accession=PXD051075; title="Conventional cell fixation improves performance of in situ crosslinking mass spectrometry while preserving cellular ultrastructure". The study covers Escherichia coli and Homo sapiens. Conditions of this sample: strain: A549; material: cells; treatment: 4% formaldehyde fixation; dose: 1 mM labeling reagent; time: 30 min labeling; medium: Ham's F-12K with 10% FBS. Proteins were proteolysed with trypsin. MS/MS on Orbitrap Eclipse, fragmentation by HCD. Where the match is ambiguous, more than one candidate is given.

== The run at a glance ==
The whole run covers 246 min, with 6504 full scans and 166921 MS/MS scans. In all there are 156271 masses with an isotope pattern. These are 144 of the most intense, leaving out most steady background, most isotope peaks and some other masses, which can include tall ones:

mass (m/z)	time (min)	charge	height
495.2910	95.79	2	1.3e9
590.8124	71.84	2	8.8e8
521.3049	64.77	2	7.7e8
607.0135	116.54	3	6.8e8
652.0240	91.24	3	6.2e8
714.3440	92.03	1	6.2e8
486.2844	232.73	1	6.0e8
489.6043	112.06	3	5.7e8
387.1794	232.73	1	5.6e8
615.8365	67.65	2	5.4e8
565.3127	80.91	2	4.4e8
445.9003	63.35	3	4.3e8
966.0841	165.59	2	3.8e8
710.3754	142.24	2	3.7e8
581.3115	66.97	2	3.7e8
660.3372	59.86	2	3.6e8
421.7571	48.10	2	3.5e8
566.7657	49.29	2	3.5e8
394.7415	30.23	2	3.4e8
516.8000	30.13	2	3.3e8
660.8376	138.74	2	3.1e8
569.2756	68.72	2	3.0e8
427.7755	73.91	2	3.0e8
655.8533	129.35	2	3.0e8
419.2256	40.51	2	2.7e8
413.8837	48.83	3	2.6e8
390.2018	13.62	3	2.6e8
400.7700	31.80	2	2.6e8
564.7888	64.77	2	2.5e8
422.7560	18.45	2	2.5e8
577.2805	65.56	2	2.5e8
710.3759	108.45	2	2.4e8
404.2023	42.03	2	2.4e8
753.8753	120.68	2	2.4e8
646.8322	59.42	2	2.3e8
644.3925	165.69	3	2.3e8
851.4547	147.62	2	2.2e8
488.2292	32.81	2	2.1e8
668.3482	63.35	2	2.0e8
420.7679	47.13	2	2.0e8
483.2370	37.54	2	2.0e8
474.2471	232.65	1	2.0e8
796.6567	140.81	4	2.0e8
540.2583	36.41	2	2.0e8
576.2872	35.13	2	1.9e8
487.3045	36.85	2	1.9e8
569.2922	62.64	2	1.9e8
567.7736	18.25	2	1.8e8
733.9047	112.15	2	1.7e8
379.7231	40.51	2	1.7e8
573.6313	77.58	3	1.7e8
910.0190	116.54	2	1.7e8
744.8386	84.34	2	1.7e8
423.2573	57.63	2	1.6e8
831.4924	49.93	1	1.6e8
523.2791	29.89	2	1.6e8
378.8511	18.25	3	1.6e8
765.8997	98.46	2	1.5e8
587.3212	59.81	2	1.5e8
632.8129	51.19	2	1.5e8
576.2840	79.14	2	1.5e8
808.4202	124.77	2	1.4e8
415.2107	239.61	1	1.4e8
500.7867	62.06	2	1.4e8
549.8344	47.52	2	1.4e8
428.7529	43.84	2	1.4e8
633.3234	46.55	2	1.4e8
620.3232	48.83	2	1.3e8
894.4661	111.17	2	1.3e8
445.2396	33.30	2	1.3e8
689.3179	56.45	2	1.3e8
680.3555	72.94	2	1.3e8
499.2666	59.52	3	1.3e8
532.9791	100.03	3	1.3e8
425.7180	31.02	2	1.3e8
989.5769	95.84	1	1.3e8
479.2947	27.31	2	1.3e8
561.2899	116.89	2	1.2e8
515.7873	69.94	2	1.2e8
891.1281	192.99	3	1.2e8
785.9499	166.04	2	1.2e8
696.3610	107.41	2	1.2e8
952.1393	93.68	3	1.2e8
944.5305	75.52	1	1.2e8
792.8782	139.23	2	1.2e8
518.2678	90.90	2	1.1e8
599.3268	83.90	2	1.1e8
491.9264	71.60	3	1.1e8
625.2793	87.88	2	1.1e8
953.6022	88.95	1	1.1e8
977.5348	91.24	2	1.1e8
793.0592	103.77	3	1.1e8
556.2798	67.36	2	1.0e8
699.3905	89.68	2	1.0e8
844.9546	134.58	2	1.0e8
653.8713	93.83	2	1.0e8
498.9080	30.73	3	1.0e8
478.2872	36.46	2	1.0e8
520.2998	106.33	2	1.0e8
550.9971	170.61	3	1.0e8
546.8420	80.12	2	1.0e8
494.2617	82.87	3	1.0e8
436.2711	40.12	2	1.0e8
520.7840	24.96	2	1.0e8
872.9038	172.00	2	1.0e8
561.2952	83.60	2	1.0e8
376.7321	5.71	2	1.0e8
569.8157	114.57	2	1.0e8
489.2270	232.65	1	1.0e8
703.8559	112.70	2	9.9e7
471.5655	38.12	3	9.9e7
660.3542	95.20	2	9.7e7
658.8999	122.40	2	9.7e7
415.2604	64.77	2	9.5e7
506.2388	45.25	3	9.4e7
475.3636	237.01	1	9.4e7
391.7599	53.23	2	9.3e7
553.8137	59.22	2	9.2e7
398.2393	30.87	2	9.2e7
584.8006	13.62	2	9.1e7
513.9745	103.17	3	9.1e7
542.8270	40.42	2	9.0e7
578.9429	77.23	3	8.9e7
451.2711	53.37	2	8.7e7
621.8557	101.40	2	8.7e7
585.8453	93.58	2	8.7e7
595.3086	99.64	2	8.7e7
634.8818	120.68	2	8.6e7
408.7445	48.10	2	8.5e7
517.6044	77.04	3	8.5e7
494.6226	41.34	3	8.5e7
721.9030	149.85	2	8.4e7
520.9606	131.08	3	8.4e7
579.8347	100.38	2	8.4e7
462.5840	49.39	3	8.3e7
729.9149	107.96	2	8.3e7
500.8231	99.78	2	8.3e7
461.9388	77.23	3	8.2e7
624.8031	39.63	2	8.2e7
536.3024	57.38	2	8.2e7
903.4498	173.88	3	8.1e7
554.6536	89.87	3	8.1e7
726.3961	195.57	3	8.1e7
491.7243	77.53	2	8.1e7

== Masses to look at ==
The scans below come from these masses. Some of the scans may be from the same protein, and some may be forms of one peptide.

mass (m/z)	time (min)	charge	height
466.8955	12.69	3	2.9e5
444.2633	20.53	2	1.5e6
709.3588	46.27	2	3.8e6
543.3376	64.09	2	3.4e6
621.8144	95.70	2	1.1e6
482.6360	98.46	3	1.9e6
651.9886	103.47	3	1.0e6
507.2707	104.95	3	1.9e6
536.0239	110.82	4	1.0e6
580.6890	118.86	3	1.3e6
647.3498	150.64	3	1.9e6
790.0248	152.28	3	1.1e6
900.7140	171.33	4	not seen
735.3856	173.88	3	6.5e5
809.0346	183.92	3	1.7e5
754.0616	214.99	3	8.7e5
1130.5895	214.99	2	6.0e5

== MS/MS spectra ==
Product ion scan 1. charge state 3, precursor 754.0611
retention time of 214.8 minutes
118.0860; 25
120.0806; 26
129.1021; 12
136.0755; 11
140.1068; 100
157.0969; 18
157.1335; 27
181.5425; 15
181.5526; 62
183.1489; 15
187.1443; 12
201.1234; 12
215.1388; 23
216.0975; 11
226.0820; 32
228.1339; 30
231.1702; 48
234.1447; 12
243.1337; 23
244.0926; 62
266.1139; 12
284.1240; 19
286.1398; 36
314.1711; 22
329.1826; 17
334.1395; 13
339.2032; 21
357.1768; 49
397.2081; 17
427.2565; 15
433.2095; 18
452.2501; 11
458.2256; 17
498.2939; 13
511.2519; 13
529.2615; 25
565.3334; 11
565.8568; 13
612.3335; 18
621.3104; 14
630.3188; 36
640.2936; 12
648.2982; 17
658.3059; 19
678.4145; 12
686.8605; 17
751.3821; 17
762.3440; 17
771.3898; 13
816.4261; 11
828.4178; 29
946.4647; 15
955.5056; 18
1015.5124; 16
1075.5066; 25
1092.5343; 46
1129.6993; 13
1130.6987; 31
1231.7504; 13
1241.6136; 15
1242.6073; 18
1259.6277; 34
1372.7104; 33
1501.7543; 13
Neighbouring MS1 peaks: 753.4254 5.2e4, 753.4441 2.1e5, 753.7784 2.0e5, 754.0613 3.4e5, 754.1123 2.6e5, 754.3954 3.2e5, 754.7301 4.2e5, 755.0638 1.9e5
Annotation: 118.0860 y1 | 120.0806 Imm-F | 129.1021 a2 | 157.0969 b2 | 216.0975 SGA internal | 231.1702 y2 | 286.1398 b3 | 314.1711 LEA internal | 329.1826 TIN internal | 334.1395 GEF internal | 357.1768 INE internal | 427.2565 EK[+56.0262]L internal | 433.2095 b4 | 458.2256 TINE internal | 498.2939 K[+56.0262]EK[+56.0262] internal | 612.3335 NK[+56.0262]EK[+56.0262] internal | 621.3104 b11-H2O²⁺ | 630.3188 b11²⁺ | 648.2982 b7 | 686.8605 b12²⁺ | 751.3821 b13²⁺ | 762.3440 b8 | 828.4178 b15-H2O²⁺ | 946.4647 b9 | 1015.5124 b18²⁺ | 1075.5066 b10 | 1241.6136 b11-H2O | 1242.6073 b11-NH3 | 1259.6277 b11 | 1372.7104 b12 | 1501.7543 b13
Interpretation: VGEFSGANK[+56.0262]EK[+56.0262]LEATINELV 0.75
From: Thioredoxin (TXN, P10599), if the peptide is right

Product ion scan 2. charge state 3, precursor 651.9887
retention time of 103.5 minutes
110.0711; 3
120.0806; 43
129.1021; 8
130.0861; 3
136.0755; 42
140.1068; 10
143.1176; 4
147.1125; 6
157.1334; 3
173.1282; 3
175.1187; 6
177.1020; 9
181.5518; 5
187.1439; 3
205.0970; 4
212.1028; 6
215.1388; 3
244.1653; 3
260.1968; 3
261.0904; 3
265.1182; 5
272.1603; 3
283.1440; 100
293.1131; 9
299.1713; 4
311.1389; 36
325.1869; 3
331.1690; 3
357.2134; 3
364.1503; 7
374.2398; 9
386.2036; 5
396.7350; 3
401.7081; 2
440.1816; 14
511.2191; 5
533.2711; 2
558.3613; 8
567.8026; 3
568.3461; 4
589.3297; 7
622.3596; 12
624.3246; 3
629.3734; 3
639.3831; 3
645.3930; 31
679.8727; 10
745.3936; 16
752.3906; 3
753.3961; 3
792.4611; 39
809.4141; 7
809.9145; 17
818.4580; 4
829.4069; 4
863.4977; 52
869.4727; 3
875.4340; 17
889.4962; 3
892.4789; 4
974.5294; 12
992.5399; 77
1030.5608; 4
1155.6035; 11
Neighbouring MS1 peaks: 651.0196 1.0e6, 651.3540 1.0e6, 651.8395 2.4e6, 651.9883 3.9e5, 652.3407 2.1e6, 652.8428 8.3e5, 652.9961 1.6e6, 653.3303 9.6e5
Annotation: 120.0806 Imm-F | 175.1187 y1 | 177.1020 a2 | 205.0970 b2 | 622.3596 y11²⁺ | 679.8727 y12²⁺ | 745.3936 y13²⁺ | 809.9145 y14²⁺ | 875.4340 y15²⁺
Interpretation: GFMEMN[+0.9840]GRGELVESLKR 0.80
From: Lipid droplet-regulating VLDL assembly factor AUP1 (AUP1, Q9Y679), if the peptide is right

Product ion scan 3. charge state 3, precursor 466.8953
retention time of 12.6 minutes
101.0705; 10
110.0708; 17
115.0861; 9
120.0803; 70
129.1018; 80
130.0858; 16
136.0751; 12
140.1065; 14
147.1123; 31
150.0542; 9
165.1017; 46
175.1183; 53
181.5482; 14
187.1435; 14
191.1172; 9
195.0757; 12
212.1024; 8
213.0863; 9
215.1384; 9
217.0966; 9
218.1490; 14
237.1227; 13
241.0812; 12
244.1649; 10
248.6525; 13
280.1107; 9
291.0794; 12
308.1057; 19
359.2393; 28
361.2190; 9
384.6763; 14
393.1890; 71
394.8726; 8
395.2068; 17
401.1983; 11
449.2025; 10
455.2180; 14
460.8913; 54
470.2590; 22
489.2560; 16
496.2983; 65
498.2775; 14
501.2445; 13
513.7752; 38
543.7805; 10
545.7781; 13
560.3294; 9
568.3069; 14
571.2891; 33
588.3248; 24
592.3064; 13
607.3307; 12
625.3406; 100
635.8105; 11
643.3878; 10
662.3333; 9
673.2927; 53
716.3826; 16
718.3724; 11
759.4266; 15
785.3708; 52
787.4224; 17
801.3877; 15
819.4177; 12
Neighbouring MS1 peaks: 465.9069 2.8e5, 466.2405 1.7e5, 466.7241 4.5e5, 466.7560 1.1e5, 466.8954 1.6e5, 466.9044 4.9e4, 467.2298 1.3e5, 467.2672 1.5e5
Annotation: 101.0705 a1 | 110.0708 Imm-H | 175.1183 y1 | 241.0812 b2-NH3 | 361.2190 y3 | 460.8913 prec-H2O³⁺ | 470.2590 y8²⁺ | 498.2775 y4 | 513.7752 y9²⁺ | 571.2891 y10²⁺ | 635.8105 y11²⁺
Interpretation: QEDSGLRDHSVR 0.99
From: Lipid droplet-regulating VLDL assembly factor AUP1 (AUP1, Q9Y679)
Probable co-eluting peptide: RGGFAVQAK [z=2] - 147.1123 y1 | 218.1490 y2 | 489.2560 b5 | 588.3248 b6 | 716.3826 b7 | 787.4224 b8

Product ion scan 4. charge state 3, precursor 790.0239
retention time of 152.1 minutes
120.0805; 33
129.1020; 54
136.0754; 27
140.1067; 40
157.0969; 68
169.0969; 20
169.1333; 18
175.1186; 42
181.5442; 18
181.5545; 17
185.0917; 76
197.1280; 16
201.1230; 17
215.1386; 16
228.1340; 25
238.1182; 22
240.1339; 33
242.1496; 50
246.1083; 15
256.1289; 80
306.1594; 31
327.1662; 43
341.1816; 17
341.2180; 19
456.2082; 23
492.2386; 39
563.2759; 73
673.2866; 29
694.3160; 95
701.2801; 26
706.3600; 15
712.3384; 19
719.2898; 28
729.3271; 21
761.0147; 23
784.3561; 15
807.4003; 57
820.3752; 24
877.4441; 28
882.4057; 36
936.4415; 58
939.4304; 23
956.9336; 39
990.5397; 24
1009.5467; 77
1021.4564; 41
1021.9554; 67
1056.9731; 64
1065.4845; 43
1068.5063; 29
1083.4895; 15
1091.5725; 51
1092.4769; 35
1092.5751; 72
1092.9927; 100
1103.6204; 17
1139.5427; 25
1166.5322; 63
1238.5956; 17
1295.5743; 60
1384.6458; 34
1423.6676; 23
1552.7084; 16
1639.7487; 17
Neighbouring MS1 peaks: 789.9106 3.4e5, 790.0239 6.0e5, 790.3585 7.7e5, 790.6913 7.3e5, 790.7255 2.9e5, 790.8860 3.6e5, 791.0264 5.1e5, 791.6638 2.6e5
Annotation: 157.0969 a2 | 169.0969 PA internal | 175.1186 y1 | 185.0917 b2 | 201.1230 LS internal | 228.1340 a3 | 238.1182 b3-H2O | 240.1339 PAA internal | 256.1289 b3 | 306.1594 y2 | 327.1662 b4 | 456.2082 b5 | 492.2386 y3 | 563.2759 y4 | 694.3160 y5 | 712.3384 y11²⁺ | 729.3271 b7 | 761.0147 y19³⁺ | 784.3561 prec-NH3³⁺ | 807.4003 y6 | 820.3752 y13²⁺ | 936.4415 y7 | 956.9336 y15²⁺ | 1021.4564 y16²⁺ | 1021.9554 y16²⁺ M+1 | 1056.9731 y17²⁺ | 1065.4845 y8 | 1083.4895 y18-H2O²⁺ | 1166.5322 y9 | 1295.5743 y10 | 1423.6676 y11 | 1552.7084 y12 | 1639.7487 y13
Interpretation: SPAAEC[+57.0215]LSEKETEELMAWMR 0.99
From: Heat shock protein 75 kDa, mitochondrial (TRAP1, Q12931)

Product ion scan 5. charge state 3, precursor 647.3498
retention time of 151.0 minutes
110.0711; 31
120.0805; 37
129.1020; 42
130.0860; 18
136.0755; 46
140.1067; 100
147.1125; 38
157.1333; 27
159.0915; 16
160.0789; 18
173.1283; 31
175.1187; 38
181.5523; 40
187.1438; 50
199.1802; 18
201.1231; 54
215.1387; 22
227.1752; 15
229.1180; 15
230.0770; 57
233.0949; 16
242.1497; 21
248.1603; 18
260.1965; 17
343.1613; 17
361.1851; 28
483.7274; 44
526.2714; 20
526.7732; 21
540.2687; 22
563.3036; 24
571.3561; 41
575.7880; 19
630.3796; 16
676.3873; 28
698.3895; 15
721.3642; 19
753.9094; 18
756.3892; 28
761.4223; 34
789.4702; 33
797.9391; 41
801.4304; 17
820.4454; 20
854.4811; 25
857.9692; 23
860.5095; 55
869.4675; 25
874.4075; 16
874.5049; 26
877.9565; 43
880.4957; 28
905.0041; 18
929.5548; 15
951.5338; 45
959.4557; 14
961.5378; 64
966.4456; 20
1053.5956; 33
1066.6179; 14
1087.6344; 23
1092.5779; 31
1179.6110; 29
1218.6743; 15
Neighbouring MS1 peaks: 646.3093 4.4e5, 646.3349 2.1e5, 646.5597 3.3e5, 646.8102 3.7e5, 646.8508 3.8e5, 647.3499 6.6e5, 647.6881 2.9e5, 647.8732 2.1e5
Annotation: 110.0711 Imm-H | 129.1020 y1-H2O | 130.0860 y1-NH3 | 147.1125 y1 | 157.1333 a1 | 230.0770 N[+0.9840]GG internal | 248.1603 y2 | 343.1613 N[+0.9840]GGL internal | 361.1851 b7²⁺ | 483.7274 b9²⁺ | 540.2687 b10²⁺ | 563.3036 y5 | 575.7880 b11²⁺ | 676.3873 y6 | 721.3642 b7 | 789.4702 y7 | 820.4454 y16²⁺ | 860.5095 y8 | 877.9565 y17²⁺ | 966.4456 b9 | 1087.6344 y10 | 1218.6743 y11
Interpretation: K[+56.0262]N[+0.9840]GGLGHMNIALLSDLTK isolated at M+1 0.40
From: Thioredoxin-dependent peroxide reductase, mitochondrial (PRDX3, P30048), if the peptide is right

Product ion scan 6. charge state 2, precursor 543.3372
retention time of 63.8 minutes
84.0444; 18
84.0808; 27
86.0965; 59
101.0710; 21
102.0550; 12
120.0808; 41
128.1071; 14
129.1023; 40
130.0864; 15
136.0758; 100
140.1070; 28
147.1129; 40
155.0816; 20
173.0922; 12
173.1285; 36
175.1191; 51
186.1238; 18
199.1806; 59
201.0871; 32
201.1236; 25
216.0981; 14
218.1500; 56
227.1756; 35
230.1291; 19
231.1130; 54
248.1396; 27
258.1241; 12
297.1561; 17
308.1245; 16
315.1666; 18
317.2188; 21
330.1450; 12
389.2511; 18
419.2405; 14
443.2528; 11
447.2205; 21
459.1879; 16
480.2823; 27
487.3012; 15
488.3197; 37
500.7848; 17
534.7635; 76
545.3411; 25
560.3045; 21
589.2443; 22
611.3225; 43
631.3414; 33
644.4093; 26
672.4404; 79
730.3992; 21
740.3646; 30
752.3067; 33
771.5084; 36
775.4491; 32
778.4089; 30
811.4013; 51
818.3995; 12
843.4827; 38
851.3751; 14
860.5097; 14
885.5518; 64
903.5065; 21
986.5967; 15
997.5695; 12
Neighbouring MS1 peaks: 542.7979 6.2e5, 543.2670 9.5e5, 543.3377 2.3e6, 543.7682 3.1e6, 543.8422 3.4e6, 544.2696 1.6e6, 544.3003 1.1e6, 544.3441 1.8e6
Annotation: 86.0965 Imm-L/I | 173.1285 a2 | 175.1191 y1 | 201.1236 b2 | 297.1561 b3-H2O | 315.1666 b3 | 389.2511 y3 | 488.3197 y4 | 672.4404 y5 | 771.5084 y6 | 885.5518 y7 | 986.5967 y8
Interpretation: VTNVK[+56.0262]VTLR 0.90
From: Heat shock protein 75 kDa, mitochondrial (TRAP1, Q12931)

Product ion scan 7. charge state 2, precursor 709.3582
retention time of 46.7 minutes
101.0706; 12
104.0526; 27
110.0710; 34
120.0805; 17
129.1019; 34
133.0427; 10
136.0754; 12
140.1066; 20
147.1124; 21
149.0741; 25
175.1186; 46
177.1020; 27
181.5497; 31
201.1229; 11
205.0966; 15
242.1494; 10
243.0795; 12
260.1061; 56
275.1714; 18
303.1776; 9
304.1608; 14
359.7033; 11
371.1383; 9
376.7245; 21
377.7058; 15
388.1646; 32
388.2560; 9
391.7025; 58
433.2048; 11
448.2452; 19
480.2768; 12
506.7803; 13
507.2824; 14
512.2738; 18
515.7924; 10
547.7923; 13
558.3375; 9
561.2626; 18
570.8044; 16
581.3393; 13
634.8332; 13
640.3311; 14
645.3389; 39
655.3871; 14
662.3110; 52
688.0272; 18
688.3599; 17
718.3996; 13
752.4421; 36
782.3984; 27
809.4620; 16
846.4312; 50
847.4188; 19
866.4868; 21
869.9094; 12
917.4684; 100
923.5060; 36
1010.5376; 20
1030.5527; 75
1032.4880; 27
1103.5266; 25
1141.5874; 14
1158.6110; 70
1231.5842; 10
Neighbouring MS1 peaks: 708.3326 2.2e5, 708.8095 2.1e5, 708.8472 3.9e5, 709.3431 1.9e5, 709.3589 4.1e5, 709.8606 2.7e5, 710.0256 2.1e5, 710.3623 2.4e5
Annotation: 101.0706 Imm-Q | 104.0526 Imm-M | 175.1186 y1 | 242.1494 QL internal | 243.0795 b2-NH3 | 260.1061 b2 | 304.1608 y2 | 371.1383 b3-NH3 | 388.1646 b3 | 433.2048 y3 | 561.2626 y4 | 570.8044 y9-H2O²⁺ | 634.8332 y10-H2O²⁺ | 662.3110 y5 | 846.4312 y6 | 917.4684 y7 | 1030.5527 y8 | 1141.5874 y9-NH3 | 1158.6110 y9
Interpretation: MQQLAK[+56.0262]TQEER 0.90
From: Heat shock protein 75 kDa, mitochondrial (TRAP1, Q12931)

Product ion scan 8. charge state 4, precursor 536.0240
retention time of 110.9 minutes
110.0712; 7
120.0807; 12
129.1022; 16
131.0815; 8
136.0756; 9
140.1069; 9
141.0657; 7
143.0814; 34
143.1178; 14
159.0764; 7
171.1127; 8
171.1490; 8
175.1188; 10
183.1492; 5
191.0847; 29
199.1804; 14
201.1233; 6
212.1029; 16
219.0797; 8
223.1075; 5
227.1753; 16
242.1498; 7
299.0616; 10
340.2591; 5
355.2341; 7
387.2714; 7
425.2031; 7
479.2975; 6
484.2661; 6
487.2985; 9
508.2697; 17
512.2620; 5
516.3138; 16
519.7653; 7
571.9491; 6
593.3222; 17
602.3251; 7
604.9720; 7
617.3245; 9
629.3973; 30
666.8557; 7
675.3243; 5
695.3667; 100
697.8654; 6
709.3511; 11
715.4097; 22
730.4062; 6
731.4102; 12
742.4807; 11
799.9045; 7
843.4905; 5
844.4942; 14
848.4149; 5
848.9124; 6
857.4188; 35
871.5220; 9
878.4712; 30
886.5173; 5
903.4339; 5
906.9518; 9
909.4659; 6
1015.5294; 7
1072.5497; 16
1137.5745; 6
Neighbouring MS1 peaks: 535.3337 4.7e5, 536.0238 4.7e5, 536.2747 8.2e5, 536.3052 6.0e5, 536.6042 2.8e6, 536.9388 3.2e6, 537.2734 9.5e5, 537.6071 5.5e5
Annotation: 120.0807 Imm-F | 129.1022 y1-H2O | 131.0815 a2 | 141.0657 b2-H2O | 159.0764 b2 | 212.1029 b3-H2O | 479.2975 y4 | 571.9491 y15³⁺ | 604.9720 y16³⁺ | 697.8654 y12-H2O²⁺ | 709.3511 y6 | 799.9045 y14²⁺ | 848.4149 y15-H2O²⁺ | 848.9124 y15-NH3²⁺ | 857.4188 y15²⁺ | 906.9518 y16²⁺ | 909.4659 y8 | 1137.5745 y10
Interpretation: GTAVVN[+0.9840]GEFKDLSLDDFKGK 0.90
From: Thioredoxin-dependent peroxide reductase, mitochondrial (PRDX3, P30048)

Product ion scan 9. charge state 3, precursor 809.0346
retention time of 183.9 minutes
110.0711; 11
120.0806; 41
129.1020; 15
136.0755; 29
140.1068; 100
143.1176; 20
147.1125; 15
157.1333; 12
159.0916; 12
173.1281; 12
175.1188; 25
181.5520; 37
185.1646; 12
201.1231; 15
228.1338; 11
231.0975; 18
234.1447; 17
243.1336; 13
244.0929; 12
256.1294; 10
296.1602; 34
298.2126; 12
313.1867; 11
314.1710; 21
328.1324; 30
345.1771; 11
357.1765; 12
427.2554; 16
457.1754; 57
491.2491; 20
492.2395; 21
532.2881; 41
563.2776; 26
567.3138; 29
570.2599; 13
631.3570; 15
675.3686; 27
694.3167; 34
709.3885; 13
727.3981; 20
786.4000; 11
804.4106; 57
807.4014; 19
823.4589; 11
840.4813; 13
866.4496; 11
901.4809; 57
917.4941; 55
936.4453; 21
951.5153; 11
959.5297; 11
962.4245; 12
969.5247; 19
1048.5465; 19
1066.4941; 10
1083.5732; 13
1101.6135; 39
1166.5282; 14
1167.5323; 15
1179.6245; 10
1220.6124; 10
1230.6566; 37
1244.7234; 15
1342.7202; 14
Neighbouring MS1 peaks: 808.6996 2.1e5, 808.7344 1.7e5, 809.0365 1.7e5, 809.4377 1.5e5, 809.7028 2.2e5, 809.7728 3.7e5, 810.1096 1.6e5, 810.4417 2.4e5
Annotation: 159.0916 Imm-W | 175.1188 y1 | 228.1338 a3 | 256.1294 b3 | 492.2395 y3 | 563.2776 y4 | 694.3167 y5 | 807.4014 y6 | 936.4453 y7 | 1166.5282 y9 | 1167.5323 y9 M+1
Interpretation: SPAAEC[+57.0215]LSEK[+56.0262]ETEELMAWMR isolated at M+1 0.40
From: Heat shock protein 75 kDa, mitochondrial (TRAP1, Q12931), if the peptide is right

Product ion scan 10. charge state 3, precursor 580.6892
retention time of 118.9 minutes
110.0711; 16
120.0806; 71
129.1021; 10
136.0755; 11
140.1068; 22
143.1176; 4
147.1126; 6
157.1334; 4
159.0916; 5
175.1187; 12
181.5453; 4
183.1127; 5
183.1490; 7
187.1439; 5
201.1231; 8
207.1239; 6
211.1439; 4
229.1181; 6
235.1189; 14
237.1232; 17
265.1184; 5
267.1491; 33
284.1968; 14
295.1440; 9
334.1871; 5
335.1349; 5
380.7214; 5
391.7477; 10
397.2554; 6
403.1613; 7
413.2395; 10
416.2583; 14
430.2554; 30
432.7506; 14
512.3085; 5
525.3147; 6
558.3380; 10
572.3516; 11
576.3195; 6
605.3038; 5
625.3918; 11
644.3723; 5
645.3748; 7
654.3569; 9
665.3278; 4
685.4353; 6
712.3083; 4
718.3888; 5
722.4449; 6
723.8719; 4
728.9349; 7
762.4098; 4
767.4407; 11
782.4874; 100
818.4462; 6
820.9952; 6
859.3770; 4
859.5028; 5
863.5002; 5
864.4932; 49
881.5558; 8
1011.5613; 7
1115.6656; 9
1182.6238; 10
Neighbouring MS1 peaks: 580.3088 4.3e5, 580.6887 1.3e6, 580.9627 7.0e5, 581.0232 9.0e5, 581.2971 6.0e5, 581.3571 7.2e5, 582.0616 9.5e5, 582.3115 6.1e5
Annotation: 110.0711 Imm-H | 175.1187 y1 | 183.1490 LP-CO internal | 201.1231 EV-CO internal | 207.1239 b3²⁺ | 211.1439 LP internal | 229.1181 EV internal | 235.1189 PH internal | 284.1968 b2 | 334.1871 PHV internal | 391.7477 y7²⁺ | 413.2395 b3 | 416.2583 y3 | 430.2554 b7²⁺ | 512.3085 b4 | 558.3380 y10²⁺ | 572.3516 y5 | 625.3918 b5 | 685.4353 y6 | 722.4449 b6 | 728.9349 y13²⁺ | 782.4874 y7 | 820.9952 y14²⁺ | 859.5028 b7 | 881.5558 y8 | 1115.6656 y10
Interpretation: VK[+56.0262]EVLPHVPLGVIQR 0.85
From: Lipid droplet-regulating VLDL assembly factor AUP1 (AUP1, Q9Y679)

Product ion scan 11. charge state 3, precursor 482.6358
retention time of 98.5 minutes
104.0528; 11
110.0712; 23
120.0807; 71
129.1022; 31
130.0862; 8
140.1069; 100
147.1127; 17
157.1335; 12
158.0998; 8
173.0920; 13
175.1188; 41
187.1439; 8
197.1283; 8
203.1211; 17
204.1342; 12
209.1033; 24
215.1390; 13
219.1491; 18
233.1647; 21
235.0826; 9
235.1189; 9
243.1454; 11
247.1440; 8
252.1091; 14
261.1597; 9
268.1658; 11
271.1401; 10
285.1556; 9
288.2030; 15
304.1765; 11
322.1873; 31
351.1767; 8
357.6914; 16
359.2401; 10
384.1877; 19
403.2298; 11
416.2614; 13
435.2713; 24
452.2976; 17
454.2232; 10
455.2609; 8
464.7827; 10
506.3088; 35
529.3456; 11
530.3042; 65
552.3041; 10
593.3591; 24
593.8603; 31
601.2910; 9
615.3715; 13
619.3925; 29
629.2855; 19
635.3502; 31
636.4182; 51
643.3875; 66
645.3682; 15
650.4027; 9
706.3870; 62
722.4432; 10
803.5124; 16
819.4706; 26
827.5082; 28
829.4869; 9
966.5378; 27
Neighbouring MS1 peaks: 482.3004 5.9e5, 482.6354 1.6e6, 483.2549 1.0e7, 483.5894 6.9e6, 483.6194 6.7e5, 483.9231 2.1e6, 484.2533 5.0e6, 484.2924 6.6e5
Annotation: 110.0712 Imm-H | 175.1188 y1 | 209.1033 b2 | 288.2030 y2 | 304.1765 b3-H2O | 322.1873 b3 | 416.2614 y3 | 435.2713 b4 | 530.3042 y4 | 619.3925 b5 | 643.3875 y5 | 803.5124 b6 | 827.5082 y6
Interpretation: HALIK[+56.0262]K[+56.0262]LNQLR 0.90
From: Heat shock protein 75 kDa, mitochondrial (TRAP1, Q12931)

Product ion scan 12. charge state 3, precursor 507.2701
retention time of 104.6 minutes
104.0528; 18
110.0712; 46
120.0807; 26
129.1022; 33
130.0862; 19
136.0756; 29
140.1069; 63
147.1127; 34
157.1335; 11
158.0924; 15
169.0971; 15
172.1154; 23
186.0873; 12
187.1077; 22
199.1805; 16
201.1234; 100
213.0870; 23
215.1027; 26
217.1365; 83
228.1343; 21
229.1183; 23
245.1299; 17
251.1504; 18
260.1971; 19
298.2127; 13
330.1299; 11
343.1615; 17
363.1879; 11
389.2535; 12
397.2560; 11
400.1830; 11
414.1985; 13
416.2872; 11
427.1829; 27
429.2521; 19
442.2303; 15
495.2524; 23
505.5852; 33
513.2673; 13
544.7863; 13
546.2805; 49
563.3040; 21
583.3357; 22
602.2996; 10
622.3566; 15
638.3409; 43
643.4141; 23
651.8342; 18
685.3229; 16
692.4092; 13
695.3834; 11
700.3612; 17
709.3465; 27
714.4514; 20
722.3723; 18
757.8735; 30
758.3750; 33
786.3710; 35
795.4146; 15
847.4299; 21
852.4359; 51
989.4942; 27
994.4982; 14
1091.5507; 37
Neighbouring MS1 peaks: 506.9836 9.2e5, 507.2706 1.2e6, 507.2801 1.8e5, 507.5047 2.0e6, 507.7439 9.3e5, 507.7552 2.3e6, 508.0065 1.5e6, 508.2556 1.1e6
Annotation: 104.0528 Imm-M | 110.0712 Imm-H | 120.0807 Imm-F | 129.1022 y1-H2O | 130.0862 y1-NH3 | 147.1127 y1 | 217.1365 a2 | 245.1299 b2 | 363.1879 y3 | 429.2521 b3 | 546.2805 y9²⁺ | 563.3040 y5 | 638.3409 y10²⁺ | 700.3612 y6 | 847.4299 y7 | 994.4982 y8 | 1091.5507 y9
Interpretation: MIK[+56.0262]PFFHSLSEK 0.90
From: Thioredoxin (TXN, P10599)

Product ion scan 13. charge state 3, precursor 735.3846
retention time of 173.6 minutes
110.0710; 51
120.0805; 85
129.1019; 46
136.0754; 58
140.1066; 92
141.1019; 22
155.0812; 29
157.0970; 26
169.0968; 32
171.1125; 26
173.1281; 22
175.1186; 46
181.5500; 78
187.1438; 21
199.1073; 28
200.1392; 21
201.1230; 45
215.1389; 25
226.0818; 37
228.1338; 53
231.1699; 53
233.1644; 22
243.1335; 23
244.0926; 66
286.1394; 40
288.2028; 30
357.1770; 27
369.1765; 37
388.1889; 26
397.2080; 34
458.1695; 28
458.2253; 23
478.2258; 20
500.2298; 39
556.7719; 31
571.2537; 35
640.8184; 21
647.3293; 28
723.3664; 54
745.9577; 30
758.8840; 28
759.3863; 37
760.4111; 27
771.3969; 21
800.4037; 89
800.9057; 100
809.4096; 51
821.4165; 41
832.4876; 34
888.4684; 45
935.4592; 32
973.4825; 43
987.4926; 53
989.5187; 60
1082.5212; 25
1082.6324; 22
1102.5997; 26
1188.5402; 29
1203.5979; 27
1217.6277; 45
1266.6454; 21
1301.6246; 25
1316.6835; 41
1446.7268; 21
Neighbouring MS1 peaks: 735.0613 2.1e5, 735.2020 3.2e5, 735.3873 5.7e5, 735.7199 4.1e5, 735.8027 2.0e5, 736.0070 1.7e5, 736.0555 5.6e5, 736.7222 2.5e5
Annotation: 120.0805 Imm-F | 129.1019 a2 | 157.0970 b2 | 231.1699 y2 | 286.1394 b3 | 357.1770 INE internal | 458.2253 TINE internal | 723.3664 b13²⁺ | 758.8840 b14²⁺ | 759.3863 b14²⁺ M+1 | 800.4037 b15-H2O²⁺ | 800.9057 b15-H2O²⁺ M+1 | 809.4096 b15²⁺ | 888.4684 y8 | 987.4926 b18²⁺ | 1203.5979 b11 | 1316.6835 b12
Interpretation: VGEFSGANKEK[+56.0262]LEATINELV 0.30; VGEFSGANK[+56.0262]EKLEATINELV 0.05
Same sequence; the site is what is uncertain.
From: Thioredoxin (TXN, P10599), if the peptide is right

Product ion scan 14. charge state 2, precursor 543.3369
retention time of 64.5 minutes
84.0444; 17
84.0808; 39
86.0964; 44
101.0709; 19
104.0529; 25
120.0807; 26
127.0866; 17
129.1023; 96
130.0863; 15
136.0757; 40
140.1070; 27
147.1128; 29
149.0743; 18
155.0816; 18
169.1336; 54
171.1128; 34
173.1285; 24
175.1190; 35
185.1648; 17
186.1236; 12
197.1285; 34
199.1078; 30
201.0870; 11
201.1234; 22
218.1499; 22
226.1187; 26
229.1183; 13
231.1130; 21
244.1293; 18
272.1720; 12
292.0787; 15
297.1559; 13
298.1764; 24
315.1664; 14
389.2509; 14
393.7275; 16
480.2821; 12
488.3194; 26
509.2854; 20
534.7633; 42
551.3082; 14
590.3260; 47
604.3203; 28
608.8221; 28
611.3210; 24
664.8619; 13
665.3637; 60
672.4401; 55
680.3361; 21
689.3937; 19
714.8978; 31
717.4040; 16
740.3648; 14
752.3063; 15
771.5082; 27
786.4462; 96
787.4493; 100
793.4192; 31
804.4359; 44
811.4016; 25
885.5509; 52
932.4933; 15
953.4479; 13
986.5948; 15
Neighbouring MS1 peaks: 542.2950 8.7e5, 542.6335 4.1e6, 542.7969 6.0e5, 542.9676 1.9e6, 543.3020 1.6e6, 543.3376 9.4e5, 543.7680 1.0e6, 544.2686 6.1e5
The same precursor as scan 6. Shared peaks include scan 6's b3, y1, y3, y4, y5, y6, y7 and y8.
Annotation: 86.0964 Imm-L/I | 173.1285 a2 | 175.1190 y1 | 201.1234 b2 | 297.1559 b3-H2O | 315.1664 b3 | 389.2509 y3 | 488.3194 y4 | 672.4401 y5 | 771.5082 y6 | 885.5509 y7 | 986.5948 y8
Interpretation: VTNVK[+56.0262]VTLR 0.90
From: Heat shock protein 75 kDa, mitochondrial (TRAP1, Q12931)

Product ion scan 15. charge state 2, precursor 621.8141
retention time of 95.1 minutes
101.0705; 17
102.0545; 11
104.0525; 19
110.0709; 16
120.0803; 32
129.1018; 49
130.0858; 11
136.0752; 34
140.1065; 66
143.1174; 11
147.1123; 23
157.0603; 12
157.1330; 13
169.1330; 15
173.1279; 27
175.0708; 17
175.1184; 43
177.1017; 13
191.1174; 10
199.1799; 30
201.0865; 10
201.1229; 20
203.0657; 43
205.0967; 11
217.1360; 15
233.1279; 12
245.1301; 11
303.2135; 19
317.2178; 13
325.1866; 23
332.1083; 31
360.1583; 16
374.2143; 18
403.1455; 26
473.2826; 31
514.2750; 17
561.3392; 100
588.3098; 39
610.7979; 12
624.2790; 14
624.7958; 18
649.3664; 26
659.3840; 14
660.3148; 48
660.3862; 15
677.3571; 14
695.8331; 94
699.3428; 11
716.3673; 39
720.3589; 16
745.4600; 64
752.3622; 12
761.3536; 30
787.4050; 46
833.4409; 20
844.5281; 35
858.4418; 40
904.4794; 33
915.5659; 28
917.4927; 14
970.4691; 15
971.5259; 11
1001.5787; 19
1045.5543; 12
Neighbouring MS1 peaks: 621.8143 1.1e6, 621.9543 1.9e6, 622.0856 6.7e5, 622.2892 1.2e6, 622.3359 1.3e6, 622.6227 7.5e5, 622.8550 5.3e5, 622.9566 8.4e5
Annotation: -
Interpretation: not identified

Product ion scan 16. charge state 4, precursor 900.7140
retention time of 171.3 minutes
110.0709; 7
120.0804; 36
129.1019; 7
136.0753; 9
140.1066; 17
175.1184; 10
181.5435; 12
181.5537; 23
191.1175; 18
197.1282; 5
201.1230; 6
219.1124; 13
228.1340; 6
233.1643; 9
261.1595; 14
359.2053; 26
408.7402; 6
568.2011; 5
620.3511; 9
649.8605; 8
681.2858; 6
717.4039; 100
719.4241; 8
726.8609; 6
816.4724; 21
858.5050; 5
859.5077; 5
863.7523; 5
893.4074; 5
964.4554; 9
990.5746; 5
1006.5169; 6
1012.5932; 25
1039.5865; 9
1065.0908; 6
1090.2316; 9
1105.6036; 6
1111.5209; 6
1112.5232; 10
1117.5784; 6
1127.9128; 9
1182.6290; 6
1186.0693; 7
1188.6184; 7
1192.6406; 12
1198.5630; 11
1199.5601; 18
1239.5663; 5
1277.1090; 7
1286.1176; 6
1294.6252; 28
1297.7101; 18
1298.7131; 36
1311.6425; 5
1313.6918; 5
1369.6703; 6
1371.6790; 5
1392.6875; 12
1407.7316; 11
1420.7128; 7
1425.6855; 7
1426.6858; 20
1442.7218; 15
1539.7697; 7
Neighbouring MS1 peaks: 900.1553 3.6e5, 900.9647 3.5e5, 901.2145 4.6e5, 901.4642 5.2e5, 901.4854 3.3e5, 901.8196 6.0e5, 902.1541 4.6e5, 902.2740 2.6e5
Annotation: 110.0709 Imm-H | 120.0804 Imm-F | 175.1184 y1 | 191.1175 a2 | 197.1282 PV internal | 201.1230 IS internal | 219.1124 b2 | 359.2053 y6²⁺ | 408.7402 y7²⁺ | 620.3511 y5 | 717.4039 y6 | 816.4724 y7 | 1012.5932 y9 | 1065.0908 y19²⁺ | 1111.5209 b9 | 1127.9128 y29³⁺ | 1188.6184 y21²⁺ | 1286.1176 b22-NH3²⁺ | 1294.6252 b22²⁺ | 1311.6425 b11 | 1313.6918 y23²⁺ | 1371.6790 y12 | 1392.6875 b24²⁺ | 1442.7218 y13
Interpretation: FANDENVK[+56.0262]HISC[+57.0215]PLLILHAEDDPVVPFQLGR 0.35
From: Lysophosphatidylserine lipase ABHD12 (ABHD12, Q8N2K0), if the peptide is right

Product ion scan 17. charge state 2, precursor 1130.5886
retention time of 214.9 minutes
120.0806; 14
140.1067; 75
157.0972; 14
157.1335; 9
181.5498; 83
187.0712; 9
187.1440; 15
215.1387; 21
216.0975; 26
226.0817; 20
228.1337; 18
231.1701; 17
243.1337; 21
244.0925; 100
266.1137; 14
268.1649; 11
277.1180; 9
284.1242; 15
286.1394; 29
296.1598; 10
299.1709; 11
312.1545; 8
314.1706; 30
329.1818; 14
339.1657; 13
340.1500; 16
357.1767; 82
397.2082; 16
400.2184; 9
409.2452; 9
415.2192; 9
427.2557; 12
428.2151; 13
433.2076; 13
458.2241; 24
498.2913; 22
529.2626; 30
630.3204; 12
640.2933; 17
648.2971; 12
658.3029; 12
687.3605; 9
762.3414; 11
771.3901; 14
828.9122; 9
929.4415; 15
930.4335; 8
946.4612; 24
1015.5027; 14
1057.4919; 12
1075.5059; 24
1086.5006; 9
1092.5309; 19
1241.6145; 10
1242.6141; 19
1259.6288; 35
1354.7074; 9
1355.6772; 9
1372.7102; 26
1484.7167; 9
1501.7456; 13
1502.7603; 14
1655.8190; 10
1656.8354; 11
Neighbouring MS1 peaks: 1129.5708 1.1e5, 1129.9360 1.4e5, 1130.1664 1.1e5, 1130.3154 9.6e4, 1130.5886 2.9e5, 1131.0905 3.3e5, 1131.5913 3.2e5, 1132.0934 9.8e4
Annotation: 120.0806 Imm-F | 157.0972 b2 | 216.0975 SGA internal | 231.1701 y2 | 286.1394 b3 | 296.1598 LEA-H2O internal | 314.1706 LEA internal | 329.1818 TIN internal | 339.1657 INE-H2O internal | 357.1767 INE internal | 400.2184 ATIN internal | 409.2452 EK[+56.0262]L-H2O internal | 415.2192 LEAT internal | 427.2557 EK[+56.0262]L internal | 428.2151 NK[+56.0262]E internal | 433.2076 b4 | 458.2241 TINE internal | 498.2913 K[+56.0262]EK[+56.0262] internal | 630.3204 b11²⁺ | 648.2971 b7 | 762.3414 b8 | 828.9122 b15-NH3²⁺ | 929.4415 b9-NH3 | 946.4612 b9 | 1015.5027 b18²⁺ | 1057.4919 b10-H2O | 1075.5059 b10 | 1241.6145 b11-H2O | 1259.6288 b11 | 1354.7074 b12-H2O | 1355.6772 b12-NH3 | 1372.7102 b12 | 1484.7167 b13-NH3 | 1501.7456 b13 | 1502.7603 b13 M+1 | 1655.8190 b15-H2O | 1656.8354 b15-H2O M+1
Interpretation: VGEFSGANK[+56.0262]EK[+56.0262]LEATINELV 0.85
From: Thioredoxin (TXN, P10599)

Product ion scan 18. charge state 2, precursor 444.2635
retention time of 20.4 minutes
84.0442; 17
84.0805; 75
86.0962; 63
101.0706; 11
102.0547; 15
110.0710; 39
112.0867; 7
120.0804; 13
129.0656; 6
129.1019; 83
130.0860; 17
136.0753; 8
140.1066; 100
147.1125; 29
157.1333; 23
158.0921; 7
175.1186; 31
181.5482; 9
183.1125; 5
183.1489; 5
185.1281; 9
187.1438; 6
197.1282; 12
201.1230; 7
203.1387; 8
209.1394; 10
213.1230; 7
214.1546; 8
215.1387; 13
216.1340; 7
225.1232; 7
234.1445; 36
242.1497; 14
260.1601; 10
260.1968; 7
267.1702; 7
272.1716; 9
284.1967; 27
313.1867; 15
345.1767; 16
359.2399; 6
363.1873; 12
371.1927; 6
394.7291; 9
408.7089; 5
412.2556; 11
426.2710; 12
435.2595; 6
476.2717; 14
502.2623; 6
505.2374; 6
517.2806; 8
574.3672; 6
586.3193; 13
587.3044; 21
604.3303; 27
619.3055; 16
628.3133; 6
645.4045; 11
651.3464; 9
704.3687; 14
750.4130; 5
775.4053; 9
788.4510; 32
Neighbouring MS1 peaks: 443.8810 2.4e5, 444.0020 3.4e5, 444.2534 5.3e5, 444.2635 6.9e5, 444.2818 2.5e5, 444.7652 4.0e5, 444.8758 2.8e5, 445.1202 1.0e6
Annotation: 84.0442 Imm-E-H2O | 84.0805 Imm-K-NH3 | 86.0962 Imm-L/I | 101.0706 Imm-Q | 102.0547 Imm-E | 129.1019 y1-H2O | 130.0860 y1-NH3 | 147.1125 y1 | 216.1340 y2-H2O | 234.1445 y2 | 267.1702 b2-NH3 | 284.1967 b2 | 345.1767 y3-H2O | 363.1873 y3 | 371.1927 QIE internal | 394.7291 y6²⁺ | 412.2556 b3 | 426.2710 K[+56.0262]QI internal | 435.2595 prec-H2O²⁺ | 476.2717 y4 | 586.3193 y5-H2O | 587.3044 y5-NH3 | 604.3303 y5 | 788.4510 y6
Interpretation: VK[+56.0262]QIESK 0.90
From: Thioredoxin (TXN, P10599)

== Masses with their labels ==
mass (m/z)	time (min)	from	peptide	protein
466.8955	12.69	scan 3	QEDSGLRDHSVR	AUP1
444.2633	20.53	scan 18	VK[+56.0262]QIESK	TXN
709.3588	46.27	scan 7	MQQLAK[+56.0262]TQEER	TRAP1
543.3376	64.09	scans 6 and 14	VTNVK[+56.0262]VTLR	TRAP1
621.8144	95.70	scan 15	unknown	-
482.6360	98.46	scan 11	HALIK[+56.0262]K[+56.0262]LNQLR	TRAP1
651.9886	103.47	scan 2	GFMEMN[+0.9840]GRGELVESLKR (uncertain)	AUP1, if the peptide is right
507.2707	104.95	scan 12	MIK[+56.0262]PFFHSLSEK	TXN
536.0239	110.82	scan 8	GTAVVN[+0.9840]GEFKDLSLDDFKGK	PRDX3
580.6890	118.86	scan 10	VK[+56.0262]EVLPHVPLGVIQR	AUP1
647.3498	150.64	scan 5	K[+56.0262]N[+0.9840]GGLGHMNIALLSDLTK isolated at M+1 (only a guess)	PRDX3, if the peptide is right
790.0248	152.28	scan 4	SPAAEC[+57.0215]LSEKETEELMAWMR	TRAP1
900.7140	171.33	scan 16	FANDENVK[+56.0262]HISC[+57.0215]PLLILHAEDDPVVPFQLGR (only a guess)	ABHD12, if the peptide is right
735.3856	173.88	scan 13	VGEFSGANKEK[+56.0262]LEATINELV (only a guess)	TXN, if the peptide is right
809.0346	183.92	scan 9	SPAAEC[+57.0215]LSEK[+56.0262]ETEELMAWMR isolated at M+1 (only a guess)	TRAP1, if the peptide is right
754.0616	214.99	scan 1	VGEFSGANK[+56.0262]EK[+56.0262]LEATINELV (uncertain)	TXN, if the peptide is right
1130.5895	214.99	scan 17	VGEFSGANK[+56.0262]EK[+56.0262]LEATINELV	TXN

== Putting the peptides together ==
- Scans 3 and 10: 2 peptides of Lipid droplet-regulating VLDL assembly factor AUP1 (AUP1, Q9Y679). These scans cover residues 79-90 and 304-318 of its 410 residues. Scan 2 may belong here too.
- Scans 4, 6, 7, 11 and 14: 4 peptides of Heat shock protein 75 kDa, mitochondrial (TRAP1, Q12931). These scans cover residues 568-587, 594-602, 624-634 and 648-658 of its 704 residues. Scan 9 may belong here too.
- Scans 12, 17 and 18: 3 peptides of Thioredoxin (TXN, P10599). These scans cover residues 2-8, 37-48 and 86-105 of its 105 residues. Scans 1 and 13 may belong here too.